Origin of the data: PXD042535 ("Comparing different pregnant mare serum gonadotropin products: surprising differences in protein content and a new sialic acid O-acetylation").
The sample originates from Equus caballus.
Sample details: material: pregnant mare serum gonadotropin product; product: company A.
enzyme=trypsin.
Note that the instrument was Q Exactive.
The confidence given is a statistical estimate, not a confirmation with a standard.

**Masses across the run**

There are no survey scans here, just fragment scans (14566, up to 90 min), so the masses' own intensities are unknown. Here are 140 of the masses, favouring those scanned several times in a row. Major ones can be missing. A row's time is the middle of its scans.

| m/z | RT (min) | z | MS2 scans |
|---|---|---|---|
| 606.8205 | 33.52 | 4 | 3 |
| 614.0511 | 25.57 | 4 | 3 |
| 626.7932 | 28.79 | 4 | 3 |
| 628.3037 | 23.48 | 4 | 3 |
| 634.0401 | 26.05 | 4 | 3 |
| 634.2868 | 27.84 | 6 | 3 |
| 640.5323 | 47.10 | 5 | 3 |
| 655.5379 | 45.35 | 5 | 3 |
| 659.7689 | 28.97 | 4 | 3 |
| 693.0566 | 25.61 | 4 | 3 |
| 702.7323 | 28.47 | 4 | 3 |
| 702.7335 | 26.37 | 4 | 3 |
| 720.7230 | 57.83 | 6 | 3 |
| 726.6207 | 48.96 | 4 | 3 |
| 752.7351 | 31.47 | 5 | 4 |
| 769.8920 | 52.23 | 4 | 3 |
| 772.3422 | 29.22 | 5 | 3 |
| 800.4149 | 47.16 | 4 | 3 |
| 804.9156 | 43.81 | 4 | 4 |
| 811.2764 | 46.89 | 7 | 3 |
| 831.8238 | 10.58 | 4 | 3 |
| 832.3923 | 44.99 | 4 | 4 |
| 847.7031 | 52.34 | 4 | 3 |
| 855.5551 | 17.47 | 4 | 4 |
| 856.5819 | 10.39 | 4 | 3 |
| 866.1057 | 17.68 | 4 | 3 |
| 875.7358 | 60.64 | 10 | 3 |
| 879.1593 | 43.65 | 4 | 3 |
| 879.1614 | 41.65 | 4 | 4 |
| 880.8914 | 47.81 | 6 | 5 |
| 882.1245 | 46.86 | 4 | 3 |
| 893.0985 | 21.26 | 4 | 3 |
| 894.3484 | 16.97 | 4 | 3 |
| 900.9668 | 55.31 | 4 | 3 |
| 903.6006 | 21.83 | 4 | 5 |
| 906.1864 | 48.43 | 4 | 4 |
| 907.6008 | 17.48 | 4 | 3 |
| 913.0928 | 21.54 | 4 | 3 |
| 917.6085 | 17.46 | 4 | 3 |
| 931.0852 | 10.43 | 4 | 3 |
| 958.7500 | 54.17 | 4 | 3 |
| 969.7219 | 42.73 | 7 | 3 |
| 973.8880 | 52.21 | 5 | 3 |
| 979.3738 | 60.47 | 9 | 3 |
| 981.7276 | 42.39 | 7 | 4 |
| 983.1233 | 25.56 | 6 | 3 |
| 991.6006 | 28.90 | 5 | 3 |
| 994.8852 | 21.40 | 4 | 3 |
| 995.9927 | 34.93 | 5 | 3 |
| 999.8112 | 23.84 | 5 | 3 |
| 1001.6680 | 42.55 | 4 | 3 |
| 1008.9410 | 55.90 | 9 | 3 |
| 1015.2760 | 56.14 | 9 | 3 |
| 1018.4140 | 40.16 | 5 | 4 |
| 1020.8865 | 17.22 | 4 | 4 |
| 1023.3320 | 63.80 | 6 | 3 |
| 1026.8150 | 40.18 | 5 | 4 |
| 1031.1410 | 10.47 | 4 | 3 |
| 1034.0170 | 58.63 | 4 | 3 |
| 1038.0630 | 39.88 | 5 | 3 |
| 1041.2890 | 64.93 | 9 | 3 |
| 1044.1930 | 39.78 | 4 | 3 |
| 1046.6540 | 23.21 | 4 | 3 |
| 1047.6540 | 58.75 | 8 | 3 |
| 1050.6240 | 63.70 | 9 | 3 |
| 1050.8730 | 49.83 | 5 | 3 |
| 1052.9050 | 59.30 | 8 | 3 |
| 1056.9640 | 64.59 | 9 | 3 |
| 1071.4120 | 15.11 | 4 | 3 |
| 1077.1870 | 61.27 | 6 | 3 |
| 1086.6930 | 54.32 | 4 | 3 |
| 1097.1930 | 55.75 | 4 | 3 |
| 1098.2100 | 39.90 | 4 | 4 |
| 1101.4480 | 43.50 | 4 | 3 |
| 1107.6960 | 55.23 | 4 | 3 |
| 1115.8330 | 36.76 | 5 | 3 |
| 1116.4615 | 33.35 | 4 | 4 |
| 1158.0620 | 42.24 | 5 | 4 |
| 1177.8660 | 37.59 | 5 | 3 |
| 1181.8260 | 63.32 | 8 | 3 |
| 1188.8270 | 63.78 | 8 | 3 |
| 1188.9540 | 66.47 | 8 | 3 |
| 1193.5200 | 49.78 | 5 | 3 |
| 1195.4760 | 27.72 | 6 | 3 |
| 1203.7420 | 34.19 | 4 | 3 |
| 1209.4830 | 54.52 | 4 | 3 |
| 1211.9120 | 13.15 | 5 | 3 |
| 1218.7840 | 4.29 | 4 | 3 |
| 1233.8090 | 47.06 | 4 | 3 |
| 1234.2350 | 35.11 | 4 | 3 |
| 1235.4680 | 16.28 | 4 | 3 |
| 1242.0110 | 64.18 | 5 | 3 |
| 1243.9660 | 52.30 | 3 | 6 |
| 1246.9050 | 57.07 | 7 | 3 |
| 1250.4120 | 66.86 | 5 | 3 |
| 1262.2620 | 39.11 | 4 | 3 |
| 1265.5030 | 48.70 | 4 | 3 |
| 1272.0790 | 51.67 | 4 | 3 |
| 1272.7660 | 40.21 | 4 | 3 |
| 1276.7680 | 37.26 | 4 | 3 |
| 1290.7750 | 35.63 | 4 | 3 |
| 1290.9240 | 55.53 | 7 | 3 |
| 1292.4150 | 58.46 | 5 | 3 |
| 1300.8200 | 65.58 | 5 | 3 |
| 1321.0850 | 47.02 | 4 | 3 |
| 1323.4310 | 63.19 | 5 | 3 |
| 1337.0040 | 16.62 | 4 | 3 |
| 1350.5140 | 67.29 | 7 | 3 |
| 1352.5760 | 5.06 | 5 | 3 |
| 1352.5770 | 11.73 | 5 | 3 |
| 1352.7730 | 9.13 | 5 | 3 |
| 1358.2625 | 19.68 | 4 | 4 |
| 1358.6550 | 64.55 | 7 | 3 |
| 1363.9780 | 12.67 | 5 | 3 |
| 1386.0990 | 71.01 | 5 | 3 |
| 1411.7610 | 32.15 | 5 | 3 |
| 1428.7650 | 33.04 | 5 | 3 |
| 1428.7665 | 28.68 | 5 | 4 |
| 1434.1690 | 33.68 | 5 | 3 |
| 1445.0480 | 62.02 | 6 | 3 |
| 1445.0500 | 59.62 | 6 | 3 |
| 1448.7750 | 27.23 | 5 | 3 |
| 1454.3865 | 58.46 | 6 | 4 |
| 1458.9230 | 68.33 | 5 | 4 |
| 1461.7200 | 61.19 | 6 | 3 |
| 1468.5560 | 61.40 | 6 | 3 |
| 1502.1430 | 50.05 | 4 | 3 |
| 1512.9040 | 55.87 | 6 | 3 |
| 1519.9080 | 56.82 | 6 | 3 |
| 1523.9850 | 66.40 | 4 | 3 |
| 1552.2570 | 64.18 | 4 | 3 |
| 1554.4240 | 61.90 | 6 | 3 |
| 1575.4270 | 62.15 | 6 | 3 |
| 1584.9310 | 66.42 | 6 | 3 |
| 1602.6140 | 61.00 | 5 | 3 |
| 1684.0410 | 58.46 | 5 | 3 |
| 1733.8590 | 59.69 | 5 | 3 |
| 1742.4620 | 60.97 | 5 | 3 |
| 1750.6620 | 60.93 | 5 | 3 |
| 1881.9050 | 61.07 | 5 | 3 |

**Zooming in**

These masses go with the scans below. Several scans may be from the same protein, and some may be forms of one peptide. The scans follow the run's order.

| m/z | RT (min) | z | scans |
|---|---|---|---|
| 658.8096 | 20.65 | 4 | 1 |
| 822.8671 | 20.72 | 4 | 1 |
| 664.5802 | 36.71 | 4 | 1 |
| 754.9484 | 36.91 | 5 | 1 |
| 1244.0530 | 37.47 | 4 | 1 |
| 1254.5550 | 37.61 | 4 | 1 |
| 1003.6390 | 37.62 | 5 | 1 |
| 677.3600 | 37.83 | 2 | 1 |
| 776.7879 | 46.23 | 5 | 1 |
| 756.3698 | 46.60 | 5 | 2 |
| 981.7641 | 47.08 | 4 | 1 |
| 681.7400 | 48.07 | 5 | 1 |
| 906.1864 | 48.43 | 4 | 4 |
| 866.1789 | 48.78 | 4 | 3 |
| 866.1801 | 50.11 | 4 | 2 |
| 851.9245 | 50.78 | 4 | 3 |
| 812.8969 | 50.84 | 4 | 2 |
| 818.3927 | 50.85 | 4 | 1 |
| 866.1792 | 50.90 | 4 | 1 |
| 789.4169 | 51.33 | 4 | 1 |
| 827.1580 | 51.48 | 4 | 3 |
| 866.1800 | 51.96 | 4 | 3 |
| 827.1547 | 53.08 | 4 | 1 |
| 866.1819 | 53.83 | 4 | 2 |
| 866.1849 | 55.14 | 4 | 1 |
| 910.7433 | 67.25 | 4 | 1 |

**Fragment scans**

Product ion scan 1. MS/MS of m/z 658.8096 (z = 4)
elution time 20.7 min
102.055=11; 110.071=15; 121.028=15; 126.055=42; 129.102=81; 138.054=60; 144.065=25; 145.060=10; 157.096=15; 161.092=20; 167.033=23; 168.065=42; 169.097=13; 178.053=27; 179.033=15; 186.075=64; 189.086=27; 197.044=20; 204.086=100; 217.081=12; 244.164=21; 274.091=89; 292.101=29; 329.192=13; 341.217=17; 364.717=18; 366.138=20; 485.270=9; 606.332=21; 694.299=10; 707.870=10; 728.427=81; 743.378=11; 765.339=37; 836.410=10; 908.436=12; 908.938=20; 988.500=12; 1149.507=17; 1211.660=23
Peptide call: not identified

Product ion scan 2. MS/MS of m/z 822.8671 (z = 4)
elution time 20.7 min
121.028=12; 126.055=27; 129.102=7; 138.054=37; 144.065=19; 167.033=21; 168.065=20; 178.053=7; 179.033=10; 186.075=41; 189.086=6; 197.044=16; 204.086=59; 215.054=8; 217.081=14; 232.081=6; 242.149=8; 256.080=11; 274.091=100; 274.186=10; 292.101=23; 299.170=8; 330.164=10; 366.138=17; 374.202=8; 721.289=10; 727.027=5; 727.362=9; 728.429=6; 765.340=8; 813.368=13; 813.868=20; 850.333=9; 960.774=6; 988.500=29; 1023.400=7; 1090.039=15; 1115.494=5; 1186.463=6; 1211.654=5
Peptide call: no peptide assigned

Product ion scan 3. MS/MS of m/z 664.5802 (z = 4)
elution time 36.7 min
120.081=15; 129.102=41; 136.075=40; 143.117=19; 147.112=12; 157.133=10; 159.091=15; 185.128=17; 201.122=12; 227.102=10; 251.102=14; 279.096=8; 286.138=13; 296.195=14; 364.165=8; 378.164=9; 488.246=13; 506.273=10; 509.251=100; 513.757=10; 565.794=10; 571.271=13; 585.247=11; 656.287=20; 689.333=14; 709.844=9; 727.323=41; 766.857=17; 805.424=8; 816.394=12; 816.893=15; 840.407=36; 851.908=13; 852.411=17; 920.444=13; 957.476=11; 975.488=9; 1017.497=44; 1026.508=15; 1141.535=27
Peptide call: TDVPQADVPKVPMQEVDLDLDMAK via the M+1 peak
Estimated confidence: 0.35
Peak annotations: 129.10 y(1)-H2O; 147.11 y(1); 201.12 y(2)-NH3; 727.32 b(7); 805.42 y(7); 920.44 y(8)

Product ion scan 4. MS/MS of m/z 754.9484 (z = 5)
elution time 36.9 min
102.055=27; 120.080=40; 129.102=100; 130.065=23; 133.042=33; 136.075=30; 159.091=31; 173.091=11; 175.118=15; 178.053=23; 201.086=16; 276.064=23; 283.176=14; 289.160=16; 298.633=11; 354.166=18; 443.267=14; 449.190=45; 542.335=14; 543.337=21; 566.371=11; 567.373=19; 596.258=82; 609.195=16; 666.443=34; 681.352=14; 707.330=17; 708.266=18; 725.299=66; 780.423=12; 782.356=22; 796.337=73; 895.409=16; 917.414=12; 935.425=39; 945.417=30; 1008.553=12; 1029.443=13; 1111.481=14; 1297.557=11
Peptide call: C[Carbamidomethyl]DEGFVKVPGKPDSVVC[Carbamidomethyl]LENDKWSEVAEFC[Carbamidomethyl]NR
Estimated confidence: 0.90
From: Sushi domain-containing protein (A0A3Q2HSL5)
Peak annotations: 102.06 imm(E); 120.08 imm(F); 133.04 a(1); 159.09 imm(W); 173.09 internal-AE-CO; 175.12 y(1); 201.09 internal-AE; 276.06 b(2); 283.18 internal-PGK; 289.16 y(2); 298.63 y(4)++; 449.19 y(3); 596.26 y(4); 609.20 b(5); 708.27 b(6); 725.30 y(5); 796.34 y(6); 895.41 y(7); 917.41 b(8)-H2O; 935.43 b(8); 1111.48 y(9); 1297.56 y(10)

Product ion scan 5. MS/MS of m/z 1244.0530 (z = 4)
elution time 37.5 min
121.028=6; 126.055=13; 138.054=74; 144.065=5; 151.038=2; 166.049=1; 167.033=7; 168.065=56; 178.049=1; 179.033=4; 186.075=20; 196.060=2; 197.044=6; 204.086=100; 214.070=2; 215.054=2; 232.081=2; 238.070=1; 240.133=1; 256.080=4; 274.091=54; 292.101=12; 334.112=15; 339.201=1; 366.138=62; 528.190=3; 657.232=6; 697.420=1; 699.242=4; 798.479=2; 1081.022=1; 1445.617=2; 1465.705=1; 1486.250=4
Peptide call: no peptide assigned

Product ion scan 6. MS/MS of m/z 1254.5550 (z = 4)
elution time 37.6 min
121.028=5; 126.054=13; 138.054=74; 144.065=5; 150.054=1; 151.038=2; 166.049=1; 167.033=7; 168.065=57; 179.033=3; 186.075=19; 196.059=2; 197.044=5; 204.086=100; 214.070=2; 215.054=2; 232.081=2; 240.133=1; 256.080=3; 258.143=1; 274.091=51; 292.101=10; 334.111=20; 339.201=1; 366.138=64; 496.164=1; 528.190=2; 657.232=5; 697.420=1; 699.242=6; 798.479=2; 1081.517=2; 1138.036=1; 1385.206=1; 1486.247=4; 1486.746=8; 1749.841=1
Peptide call: unassigned

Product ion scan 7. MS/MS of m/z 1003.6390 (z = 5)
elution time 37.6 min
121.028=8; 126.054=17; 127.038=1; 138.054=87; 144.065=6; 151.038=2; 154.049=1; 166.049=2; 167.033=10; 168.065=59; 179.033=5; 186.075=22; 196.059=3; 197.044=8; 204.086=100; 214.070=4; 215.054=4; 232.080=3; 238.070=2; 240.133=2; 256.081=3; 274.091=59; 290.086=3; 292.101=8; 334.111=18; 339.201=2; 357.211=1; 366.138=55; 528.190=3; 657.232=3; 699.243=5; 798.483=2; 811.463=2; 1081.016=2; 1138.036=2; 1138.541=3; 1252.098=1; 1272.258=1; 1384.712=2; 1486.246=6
Peptide call: not identified

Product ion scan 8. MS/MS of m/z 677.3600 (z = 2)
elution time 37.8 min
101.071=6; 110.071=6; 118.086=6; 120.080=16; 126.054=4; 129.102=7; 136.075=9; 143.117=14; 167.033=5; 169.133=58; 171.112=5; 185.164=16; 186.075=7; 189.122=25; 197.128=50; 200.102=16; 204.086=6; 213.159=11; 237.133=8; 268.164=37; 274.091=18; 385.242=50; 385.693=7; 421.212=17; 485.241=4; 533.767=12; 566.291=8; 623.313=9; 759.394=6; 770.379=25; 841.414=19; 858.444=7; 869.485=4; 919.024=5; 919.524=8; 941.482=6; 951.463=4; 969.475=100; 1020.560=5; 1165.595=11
Peptide call: HVSLEGFAQPVAV
Estimated confidence: 0.99
From: Carboxylic ester hydrolase (LOC100050685, A0A9L0SFT5)
Peak annotations: 101.07 imm(Q); 110.07 imm(H); 118.09 y(1); 120.08 imm(F); 169.13 internal-PV-CO; 171.11 y(2)-H2O; 189.12 y(2); 197.13 internal-PV; 200.10 internal-AQ; 237.13 b(2); 268.16 internal-PVA; 385.24 y(4); 385.69 b(7)++; 421.21 b(8)++; 485.24 b(9)++; 533.77 b(10)++; 566.29 b(5); 623.31 b(6); 770.38 b(7); 841.41 b(8); 941.48 a(9); 951.46 b(9)-H2O; 969.48 b(9); 1165.60 b(11)

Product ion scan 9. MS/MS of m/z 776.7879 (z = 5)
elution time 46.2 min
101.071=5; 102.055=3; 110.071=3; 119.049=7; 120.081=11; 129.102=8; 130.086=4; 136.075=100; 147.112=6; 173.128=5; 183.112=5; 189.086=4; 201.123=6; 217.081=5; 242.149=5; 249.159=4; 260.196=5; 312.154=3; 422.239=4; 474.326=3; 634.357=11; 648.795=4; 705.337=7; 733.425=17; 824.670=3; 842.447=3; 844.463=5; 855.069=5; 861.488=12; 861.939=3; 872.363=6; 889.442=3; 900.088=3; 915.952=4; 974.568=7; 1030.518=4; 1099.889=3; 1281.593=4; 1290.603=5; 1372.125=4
Peptide call: MSEKRSDEVYALGAFDGLHTVEGSYYLQVC[Carbamidomethyl]TLLK
Estimated confidence: 0.90
From: Pantetheinase (VNN1, F6Z129)
Peak annotations: 101.07 imm(Q); 102.06 imm(E); 110.07 imm(H); 120.08 imm(F); 129.10 y(1)-H2O; 130.09 y(1)-NH3; 136.08 imm(Y); 147.11 y(1); 173.13 internal-TV-CO; 183.11 internal-TV-H2O; 189.09 internal-SE-CO; 201.12 internal-TV; 217.08 internal-SE; 242.15 internal-LQ; 260.20 y(2); 422.24 y(7)-H2O++; 474.33 y(4); 634.36 y(5); 648.80 b(11)++; 705.34 b(12)++; 733.43 y(6); 844.46 y(7)-NH3; 861.49 y(7); 974.57 y(8); 1281.59 b(24)-H2O++; 1290.60 b(24)++; 1372.13 b(25)++

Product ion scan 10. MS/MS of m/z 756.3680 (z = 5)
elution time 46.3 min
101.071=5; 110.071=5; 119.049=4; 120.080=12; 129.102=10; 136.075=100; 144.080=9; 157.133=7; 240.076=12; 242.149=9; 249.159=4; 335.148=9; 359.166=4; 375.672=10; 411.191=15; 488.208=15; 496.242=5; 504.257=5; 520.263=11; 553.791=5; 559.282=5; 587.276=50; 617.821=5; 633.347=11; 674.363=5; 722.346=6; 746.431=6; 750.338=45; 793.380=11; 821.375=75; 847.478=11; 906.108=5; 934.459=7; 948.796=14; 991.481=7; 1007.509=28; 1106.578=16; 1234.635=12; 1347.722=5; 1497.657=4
Peptide call: RSDEVYALGAFDGLHTVEGSYYLQVC[Carbamidomethyl]TLLK[Carbamidomethyl]C[Carbamidomethyl]R
Estimated confidence: 0.90
From: Pantetheinase (VNN1, F6Z129)
Peak annotations: 101.07 imm(Q); 110.07 imm(H); 120.08 imm(F); 136.08 imm(Y); 242.15 internal-LQ; 335.15 y(2); 359.17 b(3); 375.67 b(6)++; 411.19 b(7)++; 488.21 b(4); 496.24 b(9)++; 504.26 y(7)++; 520.26 y(3); 553.79 y(8)++; 559.28 a(5); 587.28 b(5); 617.82 y(9)++; 633.35 y(4); 674.36 y(10)++; 722.35 a(6); 746.43 y(5); 750.34 b(6); 793.38 a(7); 821.38 b(7); 847.48 y(6); 906.11 y(22)+++; 934.46 b(8); 948.80 y(24)+++; 991.48 b(9); 1007.51 y(7); 1106.58 y(8); 1234.64 y(9); 1347.72 y(10)

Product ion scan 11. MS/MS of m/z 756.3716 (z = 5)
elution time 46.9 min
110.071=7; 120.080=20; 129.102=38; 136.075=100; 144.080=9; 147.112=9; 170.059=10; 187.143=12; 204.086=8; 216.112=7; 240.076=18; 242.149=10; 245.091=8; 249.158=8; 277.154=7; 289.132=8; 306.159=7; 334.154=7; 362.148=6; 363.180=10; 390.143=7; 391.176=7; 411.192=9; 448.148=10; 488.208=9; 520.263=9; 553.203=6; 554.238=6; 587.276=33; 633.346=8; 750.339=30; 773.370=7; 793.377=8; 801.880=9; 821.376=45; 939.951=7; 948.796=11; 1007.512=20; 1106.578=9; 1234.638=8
Peptide call: RSDEVYALGAFDGLHTVEGSYYLQVC[Carbamidomethyl]TLLK[Carbamidomethyl]C[Carbamidomethyl]R
Estimated confidence: 0.40
From: Pantetheinase (VNN1, F6Z129), if the peptide is right
Peak annotations: 110.07 imm(H); 120.08 imm(F); 136.08 imm(Y); 242.15 internal-LQ; 249.16 internal-YL-CO; 277.15 internal-YL; 411.19 b(7)++; 488.21 b(4); 520.26 y(3); 587.28 b(5); 633.35 y(4); 750.34 b(6); 793.38 a(7); 821.38 b(7); 948.80 y(24)+++; 1007.51 y(7); 1106.58 y(8); 1234.64 y(9)

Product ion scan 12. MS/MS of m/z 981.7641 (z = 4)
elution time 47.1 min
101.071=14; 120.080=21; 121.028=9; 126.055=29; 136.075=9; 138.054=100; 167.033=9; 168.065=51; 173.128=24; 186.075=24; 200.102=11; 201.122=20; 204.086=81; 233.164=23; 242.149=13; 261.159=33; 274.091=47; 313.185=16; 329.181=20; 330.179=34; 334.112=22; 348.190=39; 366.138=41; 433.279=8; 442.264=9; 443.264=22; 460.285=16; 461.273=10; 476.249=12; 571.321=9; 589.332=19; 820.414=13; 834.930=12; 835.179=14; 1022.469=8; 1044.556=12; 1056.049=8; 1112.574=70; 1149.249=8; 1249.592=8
Peptide call: LFSLQPPSGPVLTVTLYGRLYEKDQVSDASSDLTAR
Estimated confidence: 0.60
From: Pantetheinase (VNN1, F6Z129), if the peptide is right
Peak annotations: 101.07 imm(Q); 120.08 imm(F); 136.08 imm(Y); 233.16 a(2); 261.16 b(2); 329.18 internal-SLQ; 330.18 b(3)-H2O; 348.19 b(3); 433.28 a(4); 443.26 b(4)-H2O; 460.29 y(4); 461.27 b(4); 476.25 internal-FSLQ; 571.32 b(5)-H2O; 589.33 b(5); 820.41 y(8); 1022.47 y(10); 1112.57 y(31)+++; 1249.59 y(12)

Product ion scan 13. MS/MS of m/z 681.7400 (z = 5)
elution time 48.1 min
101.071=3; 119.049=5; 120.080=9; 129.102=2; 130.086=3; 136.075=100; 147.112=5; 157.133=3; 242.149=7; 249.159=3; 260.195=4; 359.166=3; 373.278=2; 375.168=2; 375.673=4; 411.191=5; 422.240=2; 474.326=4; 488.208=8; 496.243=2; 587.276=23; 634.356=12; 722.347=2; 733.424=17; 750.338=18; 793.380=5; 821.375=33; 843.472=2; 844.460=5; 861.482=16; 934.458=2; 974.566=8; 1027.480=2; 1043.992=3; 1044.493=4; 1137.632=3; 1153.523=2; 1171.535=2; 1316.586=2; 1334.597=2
Against scan 10, the neutral mass is about 373.14 Da lighter. Shared peaks include that scan's b(4), b(5), b(6), b(6)++, b(7), b(7)++, b(8) and b(9)++. Shifted by that mass: scan 10's y(6) to 474.33 (y(4) here), y(7) to 634.36 (y(5) here), y(8) to 733.42 (y(6) here), y(9) to 861.48 (y(7) here), y(10) to 974.57 (y(8) here).
Peptide call: RSDEVYALGAFDGLHTVEGSYYLQVC[Carbamidomethyl]TLLK
Estimated confidence: 0.99
From: Pantetheinase (VNN1, F6Z129)
Peak annotations: 101.07 imm(Q); 120.08 imm(F); 129.10 y(1)-H2O; 130.09 y(1)-NH3; 136.08 imm(Y); 147.11 y(1); 242.15 internal-LQ; 260.20 y(2); 359.17 b(3); 373.28 y(3); 375.17 internal-C[Carbamidomethyl]TL; 375.67 b(6)++; 411.19 b(7)++; 422.24 y(7)-H2O++; 474.33 y(4); 488.21 b(4); 496.24 b(9)++; 587.28 b(5); 634.36 y(5); 722.35 a(6); 733.42 y(6); 750.34 b(6); 793.38 a(7); 821.38 b(7); 843.47 y(7)-H2O; 844.46 y(7)-NH3; 861.48 y(7); 934.46 b(8); 974.57 y(8); 1043.99 b(20)-H2O++; 1044.49 b(20)-H2O++ isotope; 1137.63 y(9)

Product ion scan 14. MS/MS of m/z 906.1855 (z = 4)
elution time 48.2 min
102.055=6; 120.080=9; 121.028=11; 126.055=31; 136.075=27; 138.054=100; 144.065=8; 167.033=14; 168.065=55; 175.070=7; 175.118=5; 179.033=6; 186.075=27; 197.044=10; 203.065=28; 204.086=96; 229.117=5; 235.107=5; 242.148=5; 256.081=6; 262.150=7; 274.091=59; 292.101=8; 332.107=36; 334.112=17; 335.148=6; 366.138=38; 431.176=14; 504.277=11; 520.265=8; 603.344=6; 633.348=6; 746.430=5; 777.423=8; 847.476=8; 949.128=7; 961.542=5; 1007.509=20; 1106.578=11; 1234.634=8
Peptide call: SDEVYALGAFDGLHTVEGSYYLQVC[Carbamidomethyl]TLLK[Carbamidomethyl]C[Carbamidomethyl]R
Estimated confidence: 0.40
From: Pantetheinase (VNN1, F6Z129), if the peptide is right
Peak annotations: 102.06 imm(E); 120.08 imm(F); 136.08 imm(Y); 175.07 a(2); 175.12 y(1); 203.07 b(2); 242.15 internal-ALG; 332.11 b(3); 335.15 y(2); 431.18 b(4); 504.28 internal-YLQV; 520.27 y(3); 633.35 y(4); 746.43 y(5); 847.48 y(6); 1007.51 y(7); 1106.58 y(8); 1234.63 y(9)

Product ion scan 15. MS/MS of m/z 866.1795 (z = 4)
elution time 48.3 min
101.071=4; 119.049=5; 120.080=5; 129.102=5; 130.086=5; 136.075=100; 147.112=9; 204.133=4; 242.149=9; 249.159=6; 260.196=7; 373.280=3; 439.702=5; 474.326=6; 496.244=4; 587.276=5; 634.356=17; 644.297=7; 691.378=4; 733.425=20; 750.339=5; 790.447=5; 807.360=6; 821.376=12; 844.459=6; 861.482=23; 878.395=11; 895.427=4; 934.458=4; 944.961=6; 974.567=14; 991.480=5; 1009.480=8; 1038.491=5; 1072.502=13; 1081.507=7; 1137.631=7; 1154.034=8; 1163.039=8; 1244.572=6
Peptide call: RSDEVYALGAFDGLH[Carbamidomethyl]TVEGSYYLQVC[Carbamidomethyl]TLLK
Estimated confidence: 0.25
Also possible: [Carbamidomethyl]-RSDEVYALGAFDGLHTVEGSYYLQVC[Carbamidomethyl]TLLK, probability 0.15; RSD[Carbamidomethyl]EVYALGAFDGLHTVEGSYYLQVC[Carbamidomethyl]TLLK, probability 0.10; RSDE[Carbamidomethyl]VYALGAFDGLHTVEGSYYLQVC[Carbamidomethyl]TLLK, probability 0.10
From: Pantetheinase (VNN1, F6Z129), if the peptide is right
Peak annotations (best match): 101.07 imm(Q); 120.08 imm(F); 129.10 y(1)-H2O; 130.09 y(1)-NH3; 136.08 imm(Y); 147.11 y(1); 242.15 internal-LQ; 260.20 y(2); 373.28 y(3); 474.33 y(4); 496.24 b(9)++; 587.28 b(5); 634.36 y(5); 733.43 y(6); 750.34 b(6); 821.38 b(7); 844.46 y(7)-NH3; 861.48 y(7); 895.43 b(16)++; 934.46 b(8); 944.96 b(17)++; 974.57 y(8); 991.48 b(9); 1009.48 b(18)++; 1072.50 b(20)-H2O++; 1081.51 b(20)++; 1137.63 y(9); 1154.03 b(21)-H2O++; 1163.04 b(21)++; 1244.57 b(22)++

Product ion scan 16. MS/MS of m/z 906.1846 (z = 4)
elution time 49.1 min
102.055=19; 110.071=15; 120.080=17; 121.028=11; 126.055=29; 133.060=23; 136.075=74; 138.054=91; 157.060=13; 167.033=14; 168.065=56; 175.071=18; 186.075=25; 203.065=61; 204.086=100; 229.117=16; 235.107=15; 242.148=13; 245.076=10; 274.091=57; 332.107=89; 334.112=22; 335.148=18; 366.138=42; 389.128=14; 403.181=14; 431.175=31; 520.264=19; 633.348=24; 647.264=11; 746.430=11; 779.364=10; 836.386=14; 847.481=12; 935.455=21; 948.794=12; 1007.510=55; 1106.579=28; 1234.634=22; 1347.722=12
Peptide call: SDEVYALGAFDGLHTVEGSYYLQVC[Carbamidomethyl]TLLK[Carbamidomethyl]C[Carbamidomethyl]R
Estimated confidence: 0.40
From: Pantetheinase (VNN1, F6Z129), if the peptide is right
Peak annotations: 102.06 imm(E); 110.07 imm(H); 120.08 imm(F); 136.08 imm(Y); 175.07 a(2); 203.07 b(2); 229.12 internal-EV; 235.11 internal-YA; 242.15 internal-LQ; 245.08 internal-DE; 332.11 b(3); 335.15 y(2); 403.18 a(4); 431.18 b(4); 520.26 y(3); 633.35 y(4); 647.26 b(6)-H2O; 746.43 y(5); 847.48 y(6); 948.79 y(24)+++; 1007.51 y(7); 1106.58 y(8); 1234.63 y(9); 1347.72 y(10)

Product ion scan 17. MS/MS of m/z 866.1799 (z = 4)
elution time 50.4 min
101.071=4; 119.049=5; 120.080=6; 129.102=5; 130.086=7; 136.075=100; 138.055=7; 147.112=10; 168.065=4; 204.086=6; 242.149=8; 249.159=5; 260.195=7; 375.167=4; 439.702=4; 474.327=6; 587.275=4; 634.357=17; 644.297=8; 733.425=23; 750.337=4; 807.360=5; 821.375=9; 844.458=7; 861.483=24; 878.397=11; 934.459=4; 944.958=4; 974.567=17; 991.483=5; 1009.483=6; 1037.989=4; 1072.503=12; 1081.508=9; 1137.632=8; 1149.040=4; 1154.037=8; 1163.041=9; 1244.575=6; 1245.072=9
Peptide call: RSDEVYALGAFDGLH[Carbamidomethyl]TVEGSYYLQVC[Carbamidomethyl]TLLK
Estimated confidence: 0.30
Also possible: [Carbamidomethyl]-RSDEVYALGAFDGLHTVEGSYYLQVC[Carbamidomethyl]TLLK, probability 0.15; RSD[Carbamidomethyl]EVYALGAFDGLHTVEGSYYLQVC[Carbamidomethyl]TLLK, probability 0.05; RSDE[Carbamidomethyl]VYALGAFDGLHTVEGSYYLQVC[Carbamidomethyl]TLLK, probability 0.05
From: Pantetheinase (VNN1, F6Z129), if the peptide is right
Peak annotations (best match): 101.07 imm(Q); 120.08 imm(F); 129.10 y(1)-H2O; 130.09 y(1)-NH3; 136.08 imm(Y); 147.11 y(1); 242.15 internal-LQ; 260.20 y(2); 375.17 internal-C[Carbamidomethyl]TL; 474.33 y(4); 587.28 b(5); 634.36 y(5); 733.43 y(6); 750.34 b(6); 821.38 b(7); 844.46 y(7)-NH3; 861.48 y(7); 934.46 b(8); 944.96 b(17)++; 974.57 y(8); 991.48 b(9); 1009.48 b(18)++; 1037.99 b(19)++; 1072.50 b(20)-H2O++; 1081.51 b(20)++; 1137.63 y(9); 1154.04 b(21)-H2O++; 1163.04 b(21)++; 1244.58 b(22)++; 1245.07 b(22)++ isotope

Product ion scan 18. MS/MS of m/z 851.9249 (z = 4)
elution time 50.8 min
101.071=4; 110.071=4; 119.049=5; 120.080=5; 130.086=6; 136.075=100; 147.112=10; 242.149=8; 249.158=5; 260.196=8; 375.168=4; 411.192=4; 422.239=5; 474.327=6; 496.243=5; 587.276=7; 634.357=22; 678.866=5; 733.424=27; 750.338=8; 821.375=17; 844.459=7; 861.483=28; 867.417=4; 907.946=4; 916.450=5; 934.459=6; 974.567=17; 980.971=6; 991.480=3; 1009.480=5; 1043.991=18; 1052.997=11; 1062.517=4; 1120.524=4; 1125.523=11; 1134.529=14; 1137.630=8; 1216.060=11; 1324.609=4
Same neutral mass as scan 13, in a different charge state, but 3 min later. Recurring here: scan 13's y(1), y(2), y(4), y(5), y(6), y(7), y(8) and y(9).
Peptide call: RSDEVYALGAFDGLHTVEGSYYLQVC[Carbamidomethyl]TLLK
Estimated confidence: 0.99
From: Pantetheinase (VNN1, F6Z129)
Peak annotations: 101.07 imm(Q); 110.07 imm(H); 120.08 imm(F); 130.09 y(1)-NH3; 136.08 imm(Y); 147.11 y(1); 242.15 internal-LQ; 260.20 y(2); 375.17 internal-C[Carbamidomethyl]TL; 411.19 b(7)++; 422.24 y(7)-H2O++; 474.33 y(4); 496.24 b(9)++; 587.28 b(5); 634.36 y(5); 733.42 y(6); 750.34 b(6); 821.38 b(7); 844.46 y(7)-NH3; 861.48 y(7); 916.45 b(17)++; 934.46 b(8); 974.57 y(8); 980.97 b(18)++; 991.48 b(9); 1009.48 b(19)++; 1043.99 b(20)-H2O++; 1053.00 b(20)++; 1062.52 b(10); 1125.52 b(21)-H2O++; 1134.53 b(21)++; 1137.63 y(9); 1216.06 b(22)++; 1324.61 b(12)

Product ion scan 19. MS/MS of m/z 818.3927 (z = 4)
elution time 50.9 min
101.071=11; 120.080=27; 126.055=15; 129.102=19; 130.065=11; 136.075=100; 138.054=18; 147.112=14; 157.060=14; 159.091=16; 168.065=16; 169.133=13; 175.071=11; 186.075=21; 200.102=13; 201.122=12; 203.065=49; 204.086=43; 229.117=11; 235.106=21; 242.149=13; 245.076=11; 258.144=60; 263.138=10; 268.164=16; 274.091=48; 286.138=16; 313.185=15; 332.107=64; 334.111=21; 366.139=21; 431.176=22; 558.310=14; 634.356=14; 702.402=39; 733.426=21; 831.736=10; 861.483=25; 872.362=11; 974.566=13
Peptide call: SDEVYALGAFDGLHTVEGSYYLQVC[Carbamidomethyl]TLLK with a sodium ion in place of a proton (+21.982 Da); the site is not settled
Estimated confidence: 0.40
From: Pantetheinase (VNN1, F6Z129), if the peptide is right
Peak annotations: 101.07 imm(Q); 120.08 imm(F); 129.10 y(1)-H2O; 136.08 imm(Y); 147.11 y(1); 175.07 a(2); 201.12 internal-TV; 203.07 b(2); 229.12 internal-EV; 235.11 internal-YA; 242.15 internal-LQ; 245.08 internal-DE; 263.14 internal-VY; 286.14 internal-VEG; 313.19 internal-ALGA; 332.11 b(3); 431.18 b(4); 634.36 y(5); 733.43 y(6); 831.74 y(22)+++; 861.48 y(7); 974.57 y(8)

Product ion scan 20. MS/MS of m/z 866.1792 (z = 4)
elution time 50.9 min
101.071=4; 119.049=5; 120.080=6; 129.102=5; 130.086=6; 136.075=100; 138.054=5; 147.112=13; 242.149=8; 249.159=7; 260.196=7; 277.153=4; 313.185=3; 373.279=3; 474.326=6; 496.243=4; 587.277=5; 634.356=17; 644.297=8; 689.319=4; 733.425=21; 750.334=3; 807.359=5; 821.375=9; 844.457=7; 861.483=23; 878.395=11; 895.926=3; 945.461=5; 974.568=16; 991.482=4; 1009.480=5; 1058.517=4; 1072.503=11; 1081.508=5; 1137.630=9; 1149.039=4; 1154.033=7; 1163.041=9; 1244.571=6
Peptide call: [Carbamidomethyl]-RSDEVYALGAFDGLHTVEGSYYLQVC[Carbamidomethyl]TLLK
Estimated confidence: 0.20
Also possible: RSDEVYALGAFDGLH[Carbamidomethyl]TVEGSYYLQVC[Carbamidomethyl]TLLK, probability 0.20; RSD[Carbamidomethyl]EVYALGAFDGLHTVEGSYYLQVC[Carbamidomethyl]TLLK, probability 0.10; RSDE[Carbamidomethyl]VYALGAFDGLHTVEGSYYLQVC[Carbamidomethyl]TLLK, probability 0.10
From: Pantetheinase (VNN1, F6Z129), if the peptide is right
Peak annotations (best match): 101.07 imm(Q); 120.08 imm(F); 129.10 y(1)-H2O; 130.09 y(1)-NH3; 136.08 imm(Y); 147.11 y(1); 242.15 internal-LQ; 249.16 internal-YL-CO; 260.20 y(2); 277.15 internal-YL; 313.19 internal-ALGA; 373.28 y(3); 474.33 y(4); 496.24 b(8)++; 634.36 y(5); 644.30 b(5); 733.43 y(6); 807.36 b(6); 844.46 y(7)-NH3; 861.48 y(7); 878.40 b(7); 974.57 y(8); 991.48 b(8); 1009.48 b(18)++; 1072.50 b(20)-H2O++; 1081.51 b(20)++; 1137.63 y(9); 1154.03 b(21)-H2O++; 1163.04 b(21)++; 1244.57 b(22)++

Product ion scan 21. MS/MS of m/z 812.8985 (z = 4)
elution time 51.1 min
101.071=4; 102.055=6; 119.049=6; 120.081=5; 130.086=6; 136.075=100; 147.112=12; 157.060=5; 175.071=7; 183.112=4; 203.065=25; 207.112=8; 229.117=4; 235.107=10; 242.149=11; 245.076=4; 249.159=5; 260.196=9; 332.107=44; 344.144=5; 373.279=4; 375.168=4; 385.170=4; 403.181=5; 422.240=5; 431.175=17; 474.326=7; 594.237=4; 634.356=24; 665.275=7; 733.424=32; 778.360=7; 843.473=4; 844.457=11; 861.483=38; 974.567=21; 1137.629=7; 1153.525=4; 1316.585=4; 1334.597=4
Relative to scan 13, the neutral mass is about 156.10 Da lighter. The peaks in common include that scan's y(2), y(3), y(4), y(5), y(6), y(7), y(8) and y(9). Shifted by that mass: that scan's b(3) to 203.07 (b(2) here), b(4) to 332.11 (b(3) here), b(5) to 431.18 (b(4) here), b(6) to 594.24 (b(5) here), b(7) to 665.28 (b(6) here).
Peptide call: SDEVYALGAFDGLHTVEGSYYLQVC[Carbamidomethyl]TLLK
Estimated confidence: 0.99
From: Pantetheinase (VNN1, F6Z129)
Peak annotations: 101.07 imm(Q); 102.06 imm(E); 120.08 imm(F); 130.09 y(1)-NH3; 136.08 imm(Y); 147.11 y(1); 175.07 a(2); 203.07 b(2); 207.11 internal-YA-CO; 229.12 internal-EV; 235.11 internal-YA; 242.15 internal-LQ; 245.08 internal-DE; 260.20 y(2); 332.11 b(3); 344.14 internal-DEV; 373.28 y(3); 375.17 internal-C[Carbamidomethyl]TL; 403.18 a(4); 422.24 y(7)-H2O++; 431.18 b(4); 474.33 y(4); 594.24 b(5); 634.36 y(5); 665.28 b(6); 733.42 y(6); 778.36 b(7); 843.47 y(7)-H2O; 844.46 y(7)-NH3; 861.48 y(7); 974.57 y(8); 1137.63 y(9)

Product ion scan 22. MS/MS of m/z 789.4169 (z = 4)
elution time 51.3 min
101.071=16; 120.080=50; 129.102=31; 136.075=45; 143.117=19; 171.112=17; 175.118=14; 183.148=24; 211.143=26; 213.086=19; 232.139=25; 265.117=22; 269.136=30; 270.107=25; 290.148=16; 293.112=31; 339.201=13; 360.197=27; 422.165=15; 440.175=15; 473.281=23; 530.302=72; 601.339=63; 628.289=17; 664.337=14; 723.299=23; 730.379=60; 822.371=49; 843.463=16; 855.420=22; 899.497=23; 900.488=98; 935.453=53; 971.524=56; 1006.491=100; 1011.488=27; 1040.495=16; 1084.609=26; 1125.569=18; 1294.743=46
Peptide call: DGQEHGVVLAPDGSTVAVQPLLAGLEAGLQGR
Estimated confidence: 0.99
From: Peptidoglycan recognition protein 2 (A0A3Q2HAH3)
Peak annotations: 101.07 imm(Q); 143.12 internal-VA-CO; 171.11 internal-VA; 175.12 y(1); 183.15 internal-PL-CO; 211.14 internal-PL; 213.09 internal-PD; 232.14 y(2); 270.11 internal-PDG; 339.20 internal-QPL; 360.20 y(3); 473.28 y(4); 530.30 y(5); 601.34 y(6); 723.30 b(7); 730.38 y(7); 822.37 b(8); 843.46 y(8); 900.49 y(9); 935.45 b(9); 971.52 y(10); 1006.49 b(10); 1084.61 y(11); 1294.74 y(13)

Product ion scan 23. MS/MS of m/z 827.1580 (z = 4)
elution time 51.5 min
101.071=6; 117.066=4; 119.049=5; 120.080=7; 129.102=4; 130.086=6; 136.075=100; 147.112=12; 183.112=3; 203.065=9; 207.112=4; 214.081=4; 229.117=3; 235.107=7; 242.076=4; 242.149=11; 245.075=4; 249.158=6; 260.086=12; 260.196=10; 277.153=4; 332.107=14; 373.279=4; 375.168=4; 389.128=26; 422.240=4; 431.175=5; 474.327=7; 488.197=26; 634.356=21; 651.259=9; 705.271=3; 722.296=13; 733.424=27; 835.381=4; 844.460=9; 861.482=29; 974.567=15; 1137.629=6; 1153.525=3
Compared with scan 21, the neutral mass is about 57.04 Da heavier. Shared peaks include that scan's y(2), y(3), y(4), y(5), y(6), y(7), y(8) and y(9). Moved by the same mass: that scan's b(6) to 722.30, b(7) to 835.38.
Peptide call: [Carbamidomethyl]-SDEVYALGAFDGLHTVEGSYYLQVC[Carbamidomethyl]TLLK
Estimated confidence: 0.70
From: Pantetheinase (VNN1, F6Z129), if the peptide is right
Peak annotations: 101.07 imm(Q); 117.07 a(1); 120.08 imm(F); 129.10 y(1)-H2O; 130.09 y(1)-NH3; 136.08 imm(Y); 147.11 y(1); 207.11 internal-YA-CO; 229.12 internal-EV; 235.11 internal-YA; 242.08 b(2)-H2O; 242.15 internal-LQ; 245.08 internal-DE; 249.16 internal-YL-CO; 260.09 b(2); 260.20 y(2); 277.15 internal-YL; 373.28 y(3); 375.17 internal-C[Carbamidomethyl]TL; 389.13 b(3); 422.24 y(7)-H2O++; 474.33 y(4); 488.20 b(4); 634.36 y(5); 651.26 b(5); 722.30 b(6); 733.42 y(6); 835.38 b(7); 844.46 y(7)-NH3; 861.48 y(7); 974.57 y(8); 1137.63 y(9)

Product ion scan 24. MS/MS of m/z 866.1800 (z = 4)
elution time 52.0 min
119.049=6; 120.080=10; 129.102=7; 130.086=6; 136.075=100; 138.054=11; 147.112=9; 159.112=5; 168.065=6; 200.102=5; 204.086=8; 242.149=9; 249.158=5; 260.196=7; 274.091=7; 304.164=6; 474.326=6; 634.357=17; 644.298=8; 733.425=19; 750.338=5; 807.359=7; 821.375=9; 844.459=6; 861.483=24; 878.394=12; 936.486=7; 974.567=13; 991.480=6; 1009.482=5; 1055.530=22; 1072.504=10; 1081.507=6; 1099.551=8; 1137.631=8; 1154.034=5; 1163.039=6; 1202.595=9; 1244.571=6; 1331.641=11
Peptide call: [Carbamidomethyl]-RSDEVYALGAFDGLHTVEGSYYLQVC[Carbamidomethyl]TLLK
Estimated confidence: 0.20
Also possible: RSD[Carbamidomethyl]EVYALGAFDGLHTVEGSYYLQVC[Carbamidomethyl]TLLK, probability 0.10; RSDE[Carbamidomethyl]VYALGAFDGLHTVEGSYYLQVC[Carbamidomethyl]TLLK, probability 0.10
From: Pantetheinase (VNN1, F6Z129), if the peptide is right
Peak annotations (best match): 120.08 imm(F); 129.10 y(1)-H2O; 130.09 y(1)-NH3; 136.08 imm(Y); 147.11 y(1); 242.15 internal-LQ; 260.20 y(2); 474.33 y(4); 634.36 y(5); 644.30 b(5); 733.43 y(6); 807.36 b(6); 844.46 y(7)-NH3; 861.48 y(7); 878.39 b(7); 974.57 y(8); 991.48 b(8); 1009.48 b(18)++; 1072.50 b(20)-H2O++; 1081.51 b(20)++; 1137.63 y(9); 1154.03 b(21)-H2O++; 1163.04 b(21)++; 1244.57 b(22)++

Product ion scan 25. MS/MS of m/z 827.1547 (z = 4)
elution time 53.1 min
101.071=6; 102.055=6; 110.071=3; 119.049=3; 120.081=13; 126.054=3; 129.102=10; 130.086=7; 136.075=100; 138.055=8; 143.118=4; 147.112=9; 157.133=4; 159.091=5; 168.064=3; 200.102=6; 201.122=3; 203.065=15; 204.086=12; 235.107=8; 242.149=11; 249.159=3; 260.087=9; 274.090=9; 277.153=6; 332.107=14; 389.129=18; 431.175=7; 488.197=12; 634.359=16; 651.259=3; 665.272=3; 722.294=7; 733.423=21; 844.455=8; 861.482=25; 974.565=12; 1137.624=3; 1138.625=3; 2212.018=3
Peptide call: [Carbamidomethyl]-SDEVYALGAFDGLHTVEGSYYLQVC[Carbamidomethyl]TLLK
Estimated confidence: 0.30
From: Pantetheinase (VNN1, F6Z129), if the peptide is right
Peak annotations: 101.07 imm(Q); 102.06 imm(E); 110.07 imm(H); 120.08 imm(F); 129.10 y(1)-H2O; 130.09 y(1)-NH3; 136.08 imm(Y); 147.11 y(1); 201.12 internal-TV; 235.11 internal-YA; 242.15 internal-LQ; 249.16 internal-YL-CO; 260.09 b(2); 277.15 internal-YL; 389.13 b(3); 488.20 b(4); 634.36 y(5); 651.26 b(5); 722.29 b(6); 733.42 y(6); 844.46 y(7)-NH3; 861.48 y(7); 974.57 y(8); 1137.62 y(9); 1138.63 y(9) isotope

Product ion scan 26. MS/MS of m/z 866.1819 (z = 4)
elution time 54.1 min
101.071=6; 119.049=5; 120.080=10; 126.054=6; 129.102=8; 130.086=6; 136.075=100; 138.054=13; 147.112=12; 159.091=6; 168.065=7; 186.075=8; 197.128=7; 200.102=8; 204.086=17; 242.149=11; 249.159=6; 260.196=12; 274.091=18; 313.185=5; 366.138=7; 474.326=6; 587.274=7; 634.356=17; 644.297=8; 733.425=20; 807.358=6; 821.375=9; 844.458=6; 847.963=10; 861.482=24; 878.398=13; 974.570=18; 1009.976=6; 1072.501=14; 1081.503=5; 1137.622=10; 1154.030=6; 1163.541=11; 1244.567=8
Peptide call: [Carbamidomethyl]-RSDEVYALGAFDGLHTVEGSYYLQVC[Carbamidomethyl]TLLK
Estimated confidence: 0.25
From: Pantetheinase (VNN1, F6Z129), if the peptide is right
Peak annotations: 101.07 imm(Q); 120.08 imm(F); 129.10 y(1)-H2O; 130.09 y(1)-NH3; 136.08 imm(Y); 147.11 y(1); 242.15 internal-LQ; 260.20 y(2); 313.19 internal-ALGA; 474.33 y(4); 634.36 y(5); 644.30 b(5); 733.43 y(6); 807.36 b(6); 844.46 y(7)-NH3; 861.48 y(7); 878.40 b(7); 974.57 y(8); 1072.50 b(20)-H2O++; 1081.50 b(20)++; 1137.62 y(9); 1154.03 b(21)-H2O++; 1244.57 b(22)++

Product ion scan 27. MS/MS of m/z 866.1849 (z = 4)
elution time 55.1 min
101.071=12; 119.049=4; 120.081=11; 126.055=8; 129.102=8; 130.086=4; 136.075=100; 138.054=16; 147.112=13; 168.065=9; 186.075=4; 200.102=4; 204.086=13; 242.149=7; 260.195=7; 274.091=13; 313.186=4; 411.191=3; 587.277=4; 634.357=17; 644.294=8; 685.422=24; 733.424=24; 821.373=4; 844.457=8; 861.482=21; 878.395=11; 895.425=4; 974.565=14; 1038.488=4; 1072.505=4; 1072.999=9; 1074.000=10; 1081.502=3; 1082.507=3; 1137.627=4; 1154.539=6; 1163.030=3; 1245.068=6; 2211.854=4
Peptide call: RSDEVYALGAFDGLH[Carbamidomethyl]TVEGSYYLQVC[Carbamidomethyl]TLLK
Estimated confidence: 0.25
Also possible: [Carbamidomethyl]-RSDEVYALGAFDGLHTVEGSYYLQVC[Carbamidomethyl]TLLK, probability 0.05
From: Pantetheinase (VNN1, F6Z129), if the peptide is right
Peak annotations (best match): 101.07 imm(Q); 120.08 imm(F); 129.10 y(1)-H2O; 130.09 y(1)-NH3; 136.08 imm(Y); 147.11 y(1); 242.15 internal-LQ; 260.20 y(2); 313.19 internal-ALGA; 411.19 b(7)++; 587.28 b(5); 634.36 y(5); 733.42 y(6); 821.37 b(7); 844.46 y(7)-NH3; 861.48 y(7); 895.43 b(16)++; 974.57 y(8); 1072.51 b(20)-H2O++; 1073.00 b(20)-NH3++; 1081.50 b(20)++; 1137.63 y(9); 1163.03 b(21)++

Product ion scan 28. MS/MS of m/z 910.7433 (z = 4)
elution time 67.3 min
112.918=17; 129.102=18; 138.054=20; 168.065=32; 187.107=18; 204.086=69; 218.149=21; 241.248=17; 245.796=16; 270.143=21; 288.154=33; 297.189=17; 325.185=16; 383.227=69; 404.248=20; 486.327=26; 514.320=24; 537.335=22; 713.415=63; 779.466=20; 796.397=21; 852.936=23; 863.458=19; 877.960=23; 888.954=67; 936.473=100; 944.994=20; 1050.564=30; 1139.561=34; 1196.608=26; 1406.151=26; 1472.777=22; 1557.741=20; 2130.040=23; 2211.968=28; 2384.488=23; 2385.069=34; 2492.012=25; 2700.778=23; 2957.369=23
Peptide call: SVTLLQAPGGLVLLEEMLALGSNHFIGFVNDSVAK
Estimated confidence: 0.90
From: Delta and Notch-like epidermal growth factor-related receptor (DNER, A0A3Q2HIA5)
Peak annotations: 129.10 y(1)-H2O; 187.11 b(2); 218.15 y(2); 270.14 b(3)-H2O; 288.15 b(3); 325.19 internal-PGGL; 383.23 b(4)-H2O; 404.25 y(4); 486.33 a(5); 514.32 b(5); 537.34 internal-PGGLVL; 713.42 b(7); 796.40 y(15)++; 852.94 y(16)++; 936.47 y(9); 944.99 y(18)++; 1139.56 y(21)++

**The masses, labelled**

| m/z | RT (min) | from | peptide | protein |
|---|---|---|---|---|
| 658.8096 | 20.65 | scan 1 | unknown | - |
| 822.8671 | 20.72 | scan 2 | unknown | - |
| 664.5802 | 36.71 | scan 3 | TDVPQADVPKVPMQEVDLDLDMAK via the M+1 peak (only a guess) | - |
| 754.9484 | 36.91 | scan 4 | C[Carbamidomethyl]DEGFVKVPGKPDSVVC[Carbamidomethyl]LENDKWSEVAEFC[Carbamidomethyl]NR | Sushi domain-containing protein (A0A3Q2HSL5) |
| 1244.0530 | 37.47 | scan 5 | unknown | - |
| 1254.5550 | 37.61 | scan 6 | unknown | - |
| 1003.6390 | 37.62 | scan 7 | unknown | - |
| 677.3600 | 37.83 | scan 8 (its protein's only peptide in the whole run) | HVSLEGFAQPVAV | Carboxylic ester hydrolase (A0A9L0SFT5) (rests on one peptide) |
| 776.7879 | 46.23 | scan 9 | MSEKRSDEVYALGAFDGLHTVEGSYYLQVC[Carbamidomethyl]TLLK | VNN1 |
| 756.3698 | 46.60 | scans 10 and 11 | RSDEVYALGAFDGLHTVEGSYYLQVC[Carbamidomethyl]TLLK[Carbamidomethyl]C[Carbamidomethyl]R | VNN1 |
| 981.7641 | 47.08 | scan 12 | LFSLQPPSGPVLTVTLYGRLYEKDQVSDASSDLTAR (uncertain) | VNN1, if the peptide is right |
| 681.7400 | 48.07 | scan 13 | RSDEVYALGAFDGLHTVEGSYYLQVC[Carbamidomethyl]TLLK | VNN1 |
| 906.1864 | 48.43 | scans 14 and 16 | SDEVYALGAFDGLHTVEGSYYLQVC[Carbamidomethyl]TLLK[Carbamidomethyl]C[Carbamidomethyl]R (only a guess) | VNN1, if the peptide is right |
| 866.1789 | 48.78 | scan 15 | RSDEVYALGAFDGLH[Carbamidomethyl]TVEGSYYLQVC[Carbamidomethyl]TLLK (only a guess) | VNN1, if the peptide is right |
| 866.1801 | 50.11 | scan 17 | RSDEVYALGAFDGLH[Carbamidomethyl]TVEGSYYLQVC[Carbamidomethyl]TLLK (only a guess) | VNN1, if the peptide is right |
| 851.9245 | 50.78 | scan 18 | RSDEVYALGAFDGLHTVEGSYYLQVC[Carbamidomethyl]TLLK | VNN1 |
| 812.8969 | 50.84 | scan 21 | SDEVYALGAFDGLHTVEGSYYLQVC[Carbamidomethyl]TLLK | VNN1 |
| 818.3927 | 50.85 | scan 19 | SDEVYALGAFDGLHTVEGSYYLQVC[Carbamidomethyl]TLLK and a sodium ion in place of a proton (+21.982 Da), position not fixed by the fragments (only a guess) | VNN1, if the peptide is right |
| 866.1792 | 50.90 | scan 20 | [Carbamidomethyl]-RSDEVYALGAFDGLHTVEGSYYLQVC[Carbamidomethyl]TLLK (only a guess) | VNN1, if the peptide is right |
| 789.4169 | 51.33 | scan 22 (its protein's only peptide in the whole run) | DGQEHGVVLAPDGSTVAVQPLLAGLEAGLQGR | Peptidoglycan recognition protein 2 (A0A3Q2HAH3) (rests on one peptide) |
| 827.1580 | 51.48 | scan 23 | [Carbamidomethyl]-SDEVYALGAFDGLHTVEGSYYLQVC[Carbamidomethyl]TLLK (uncertain) | VNN1, if the peptide is right |
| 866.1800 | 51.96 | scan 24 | [Carbamidomethyl]-RSDEVYALGAFDGLHTVEGSYYLQVC[Carbamidomethyl]TLLK (only a guess) | VNN1, if the peptide is right |
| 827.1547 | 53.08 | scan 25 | [Carbamidomethyl]-SDEVYALGAFDGLHTVEGSYYLQVC[Carbamidomethyl]TLLK (only a guess) | VNN1, if the peptide is right |
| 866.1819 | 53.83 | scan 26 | [Carbamidomethyl]-RSDEVYALGAFDGLHTVEGSYYLQVC[Carbamidomethyl]TLLK (only a guess) | VNN1, if the peptide is right |
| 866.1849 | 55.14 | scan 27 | RSDEVYALGAFDGLH[Carbamidomethyl]TVEGSYYLQVC[Carbamidomethyl]TLLK (only a guess) | VNN1, if the peptide is right |
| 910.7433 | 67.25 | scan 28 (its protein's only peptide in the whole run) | SVTLLQAPGGLVLLEEMLALGSNHFIGFVNDSVAK | DNER (rests on one peptide) |

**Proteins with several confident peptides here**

- Scans 9, 10, 13, 18 and 21: 4 peptides of Pantetheinase (VNN1, F6Z129). These scans cover residues 370-405 of its 516 residues. Scans 11, 12, 14, 15, 16, 17, 19, 20, 23, 24, 25, 26 and 27 may belong here too.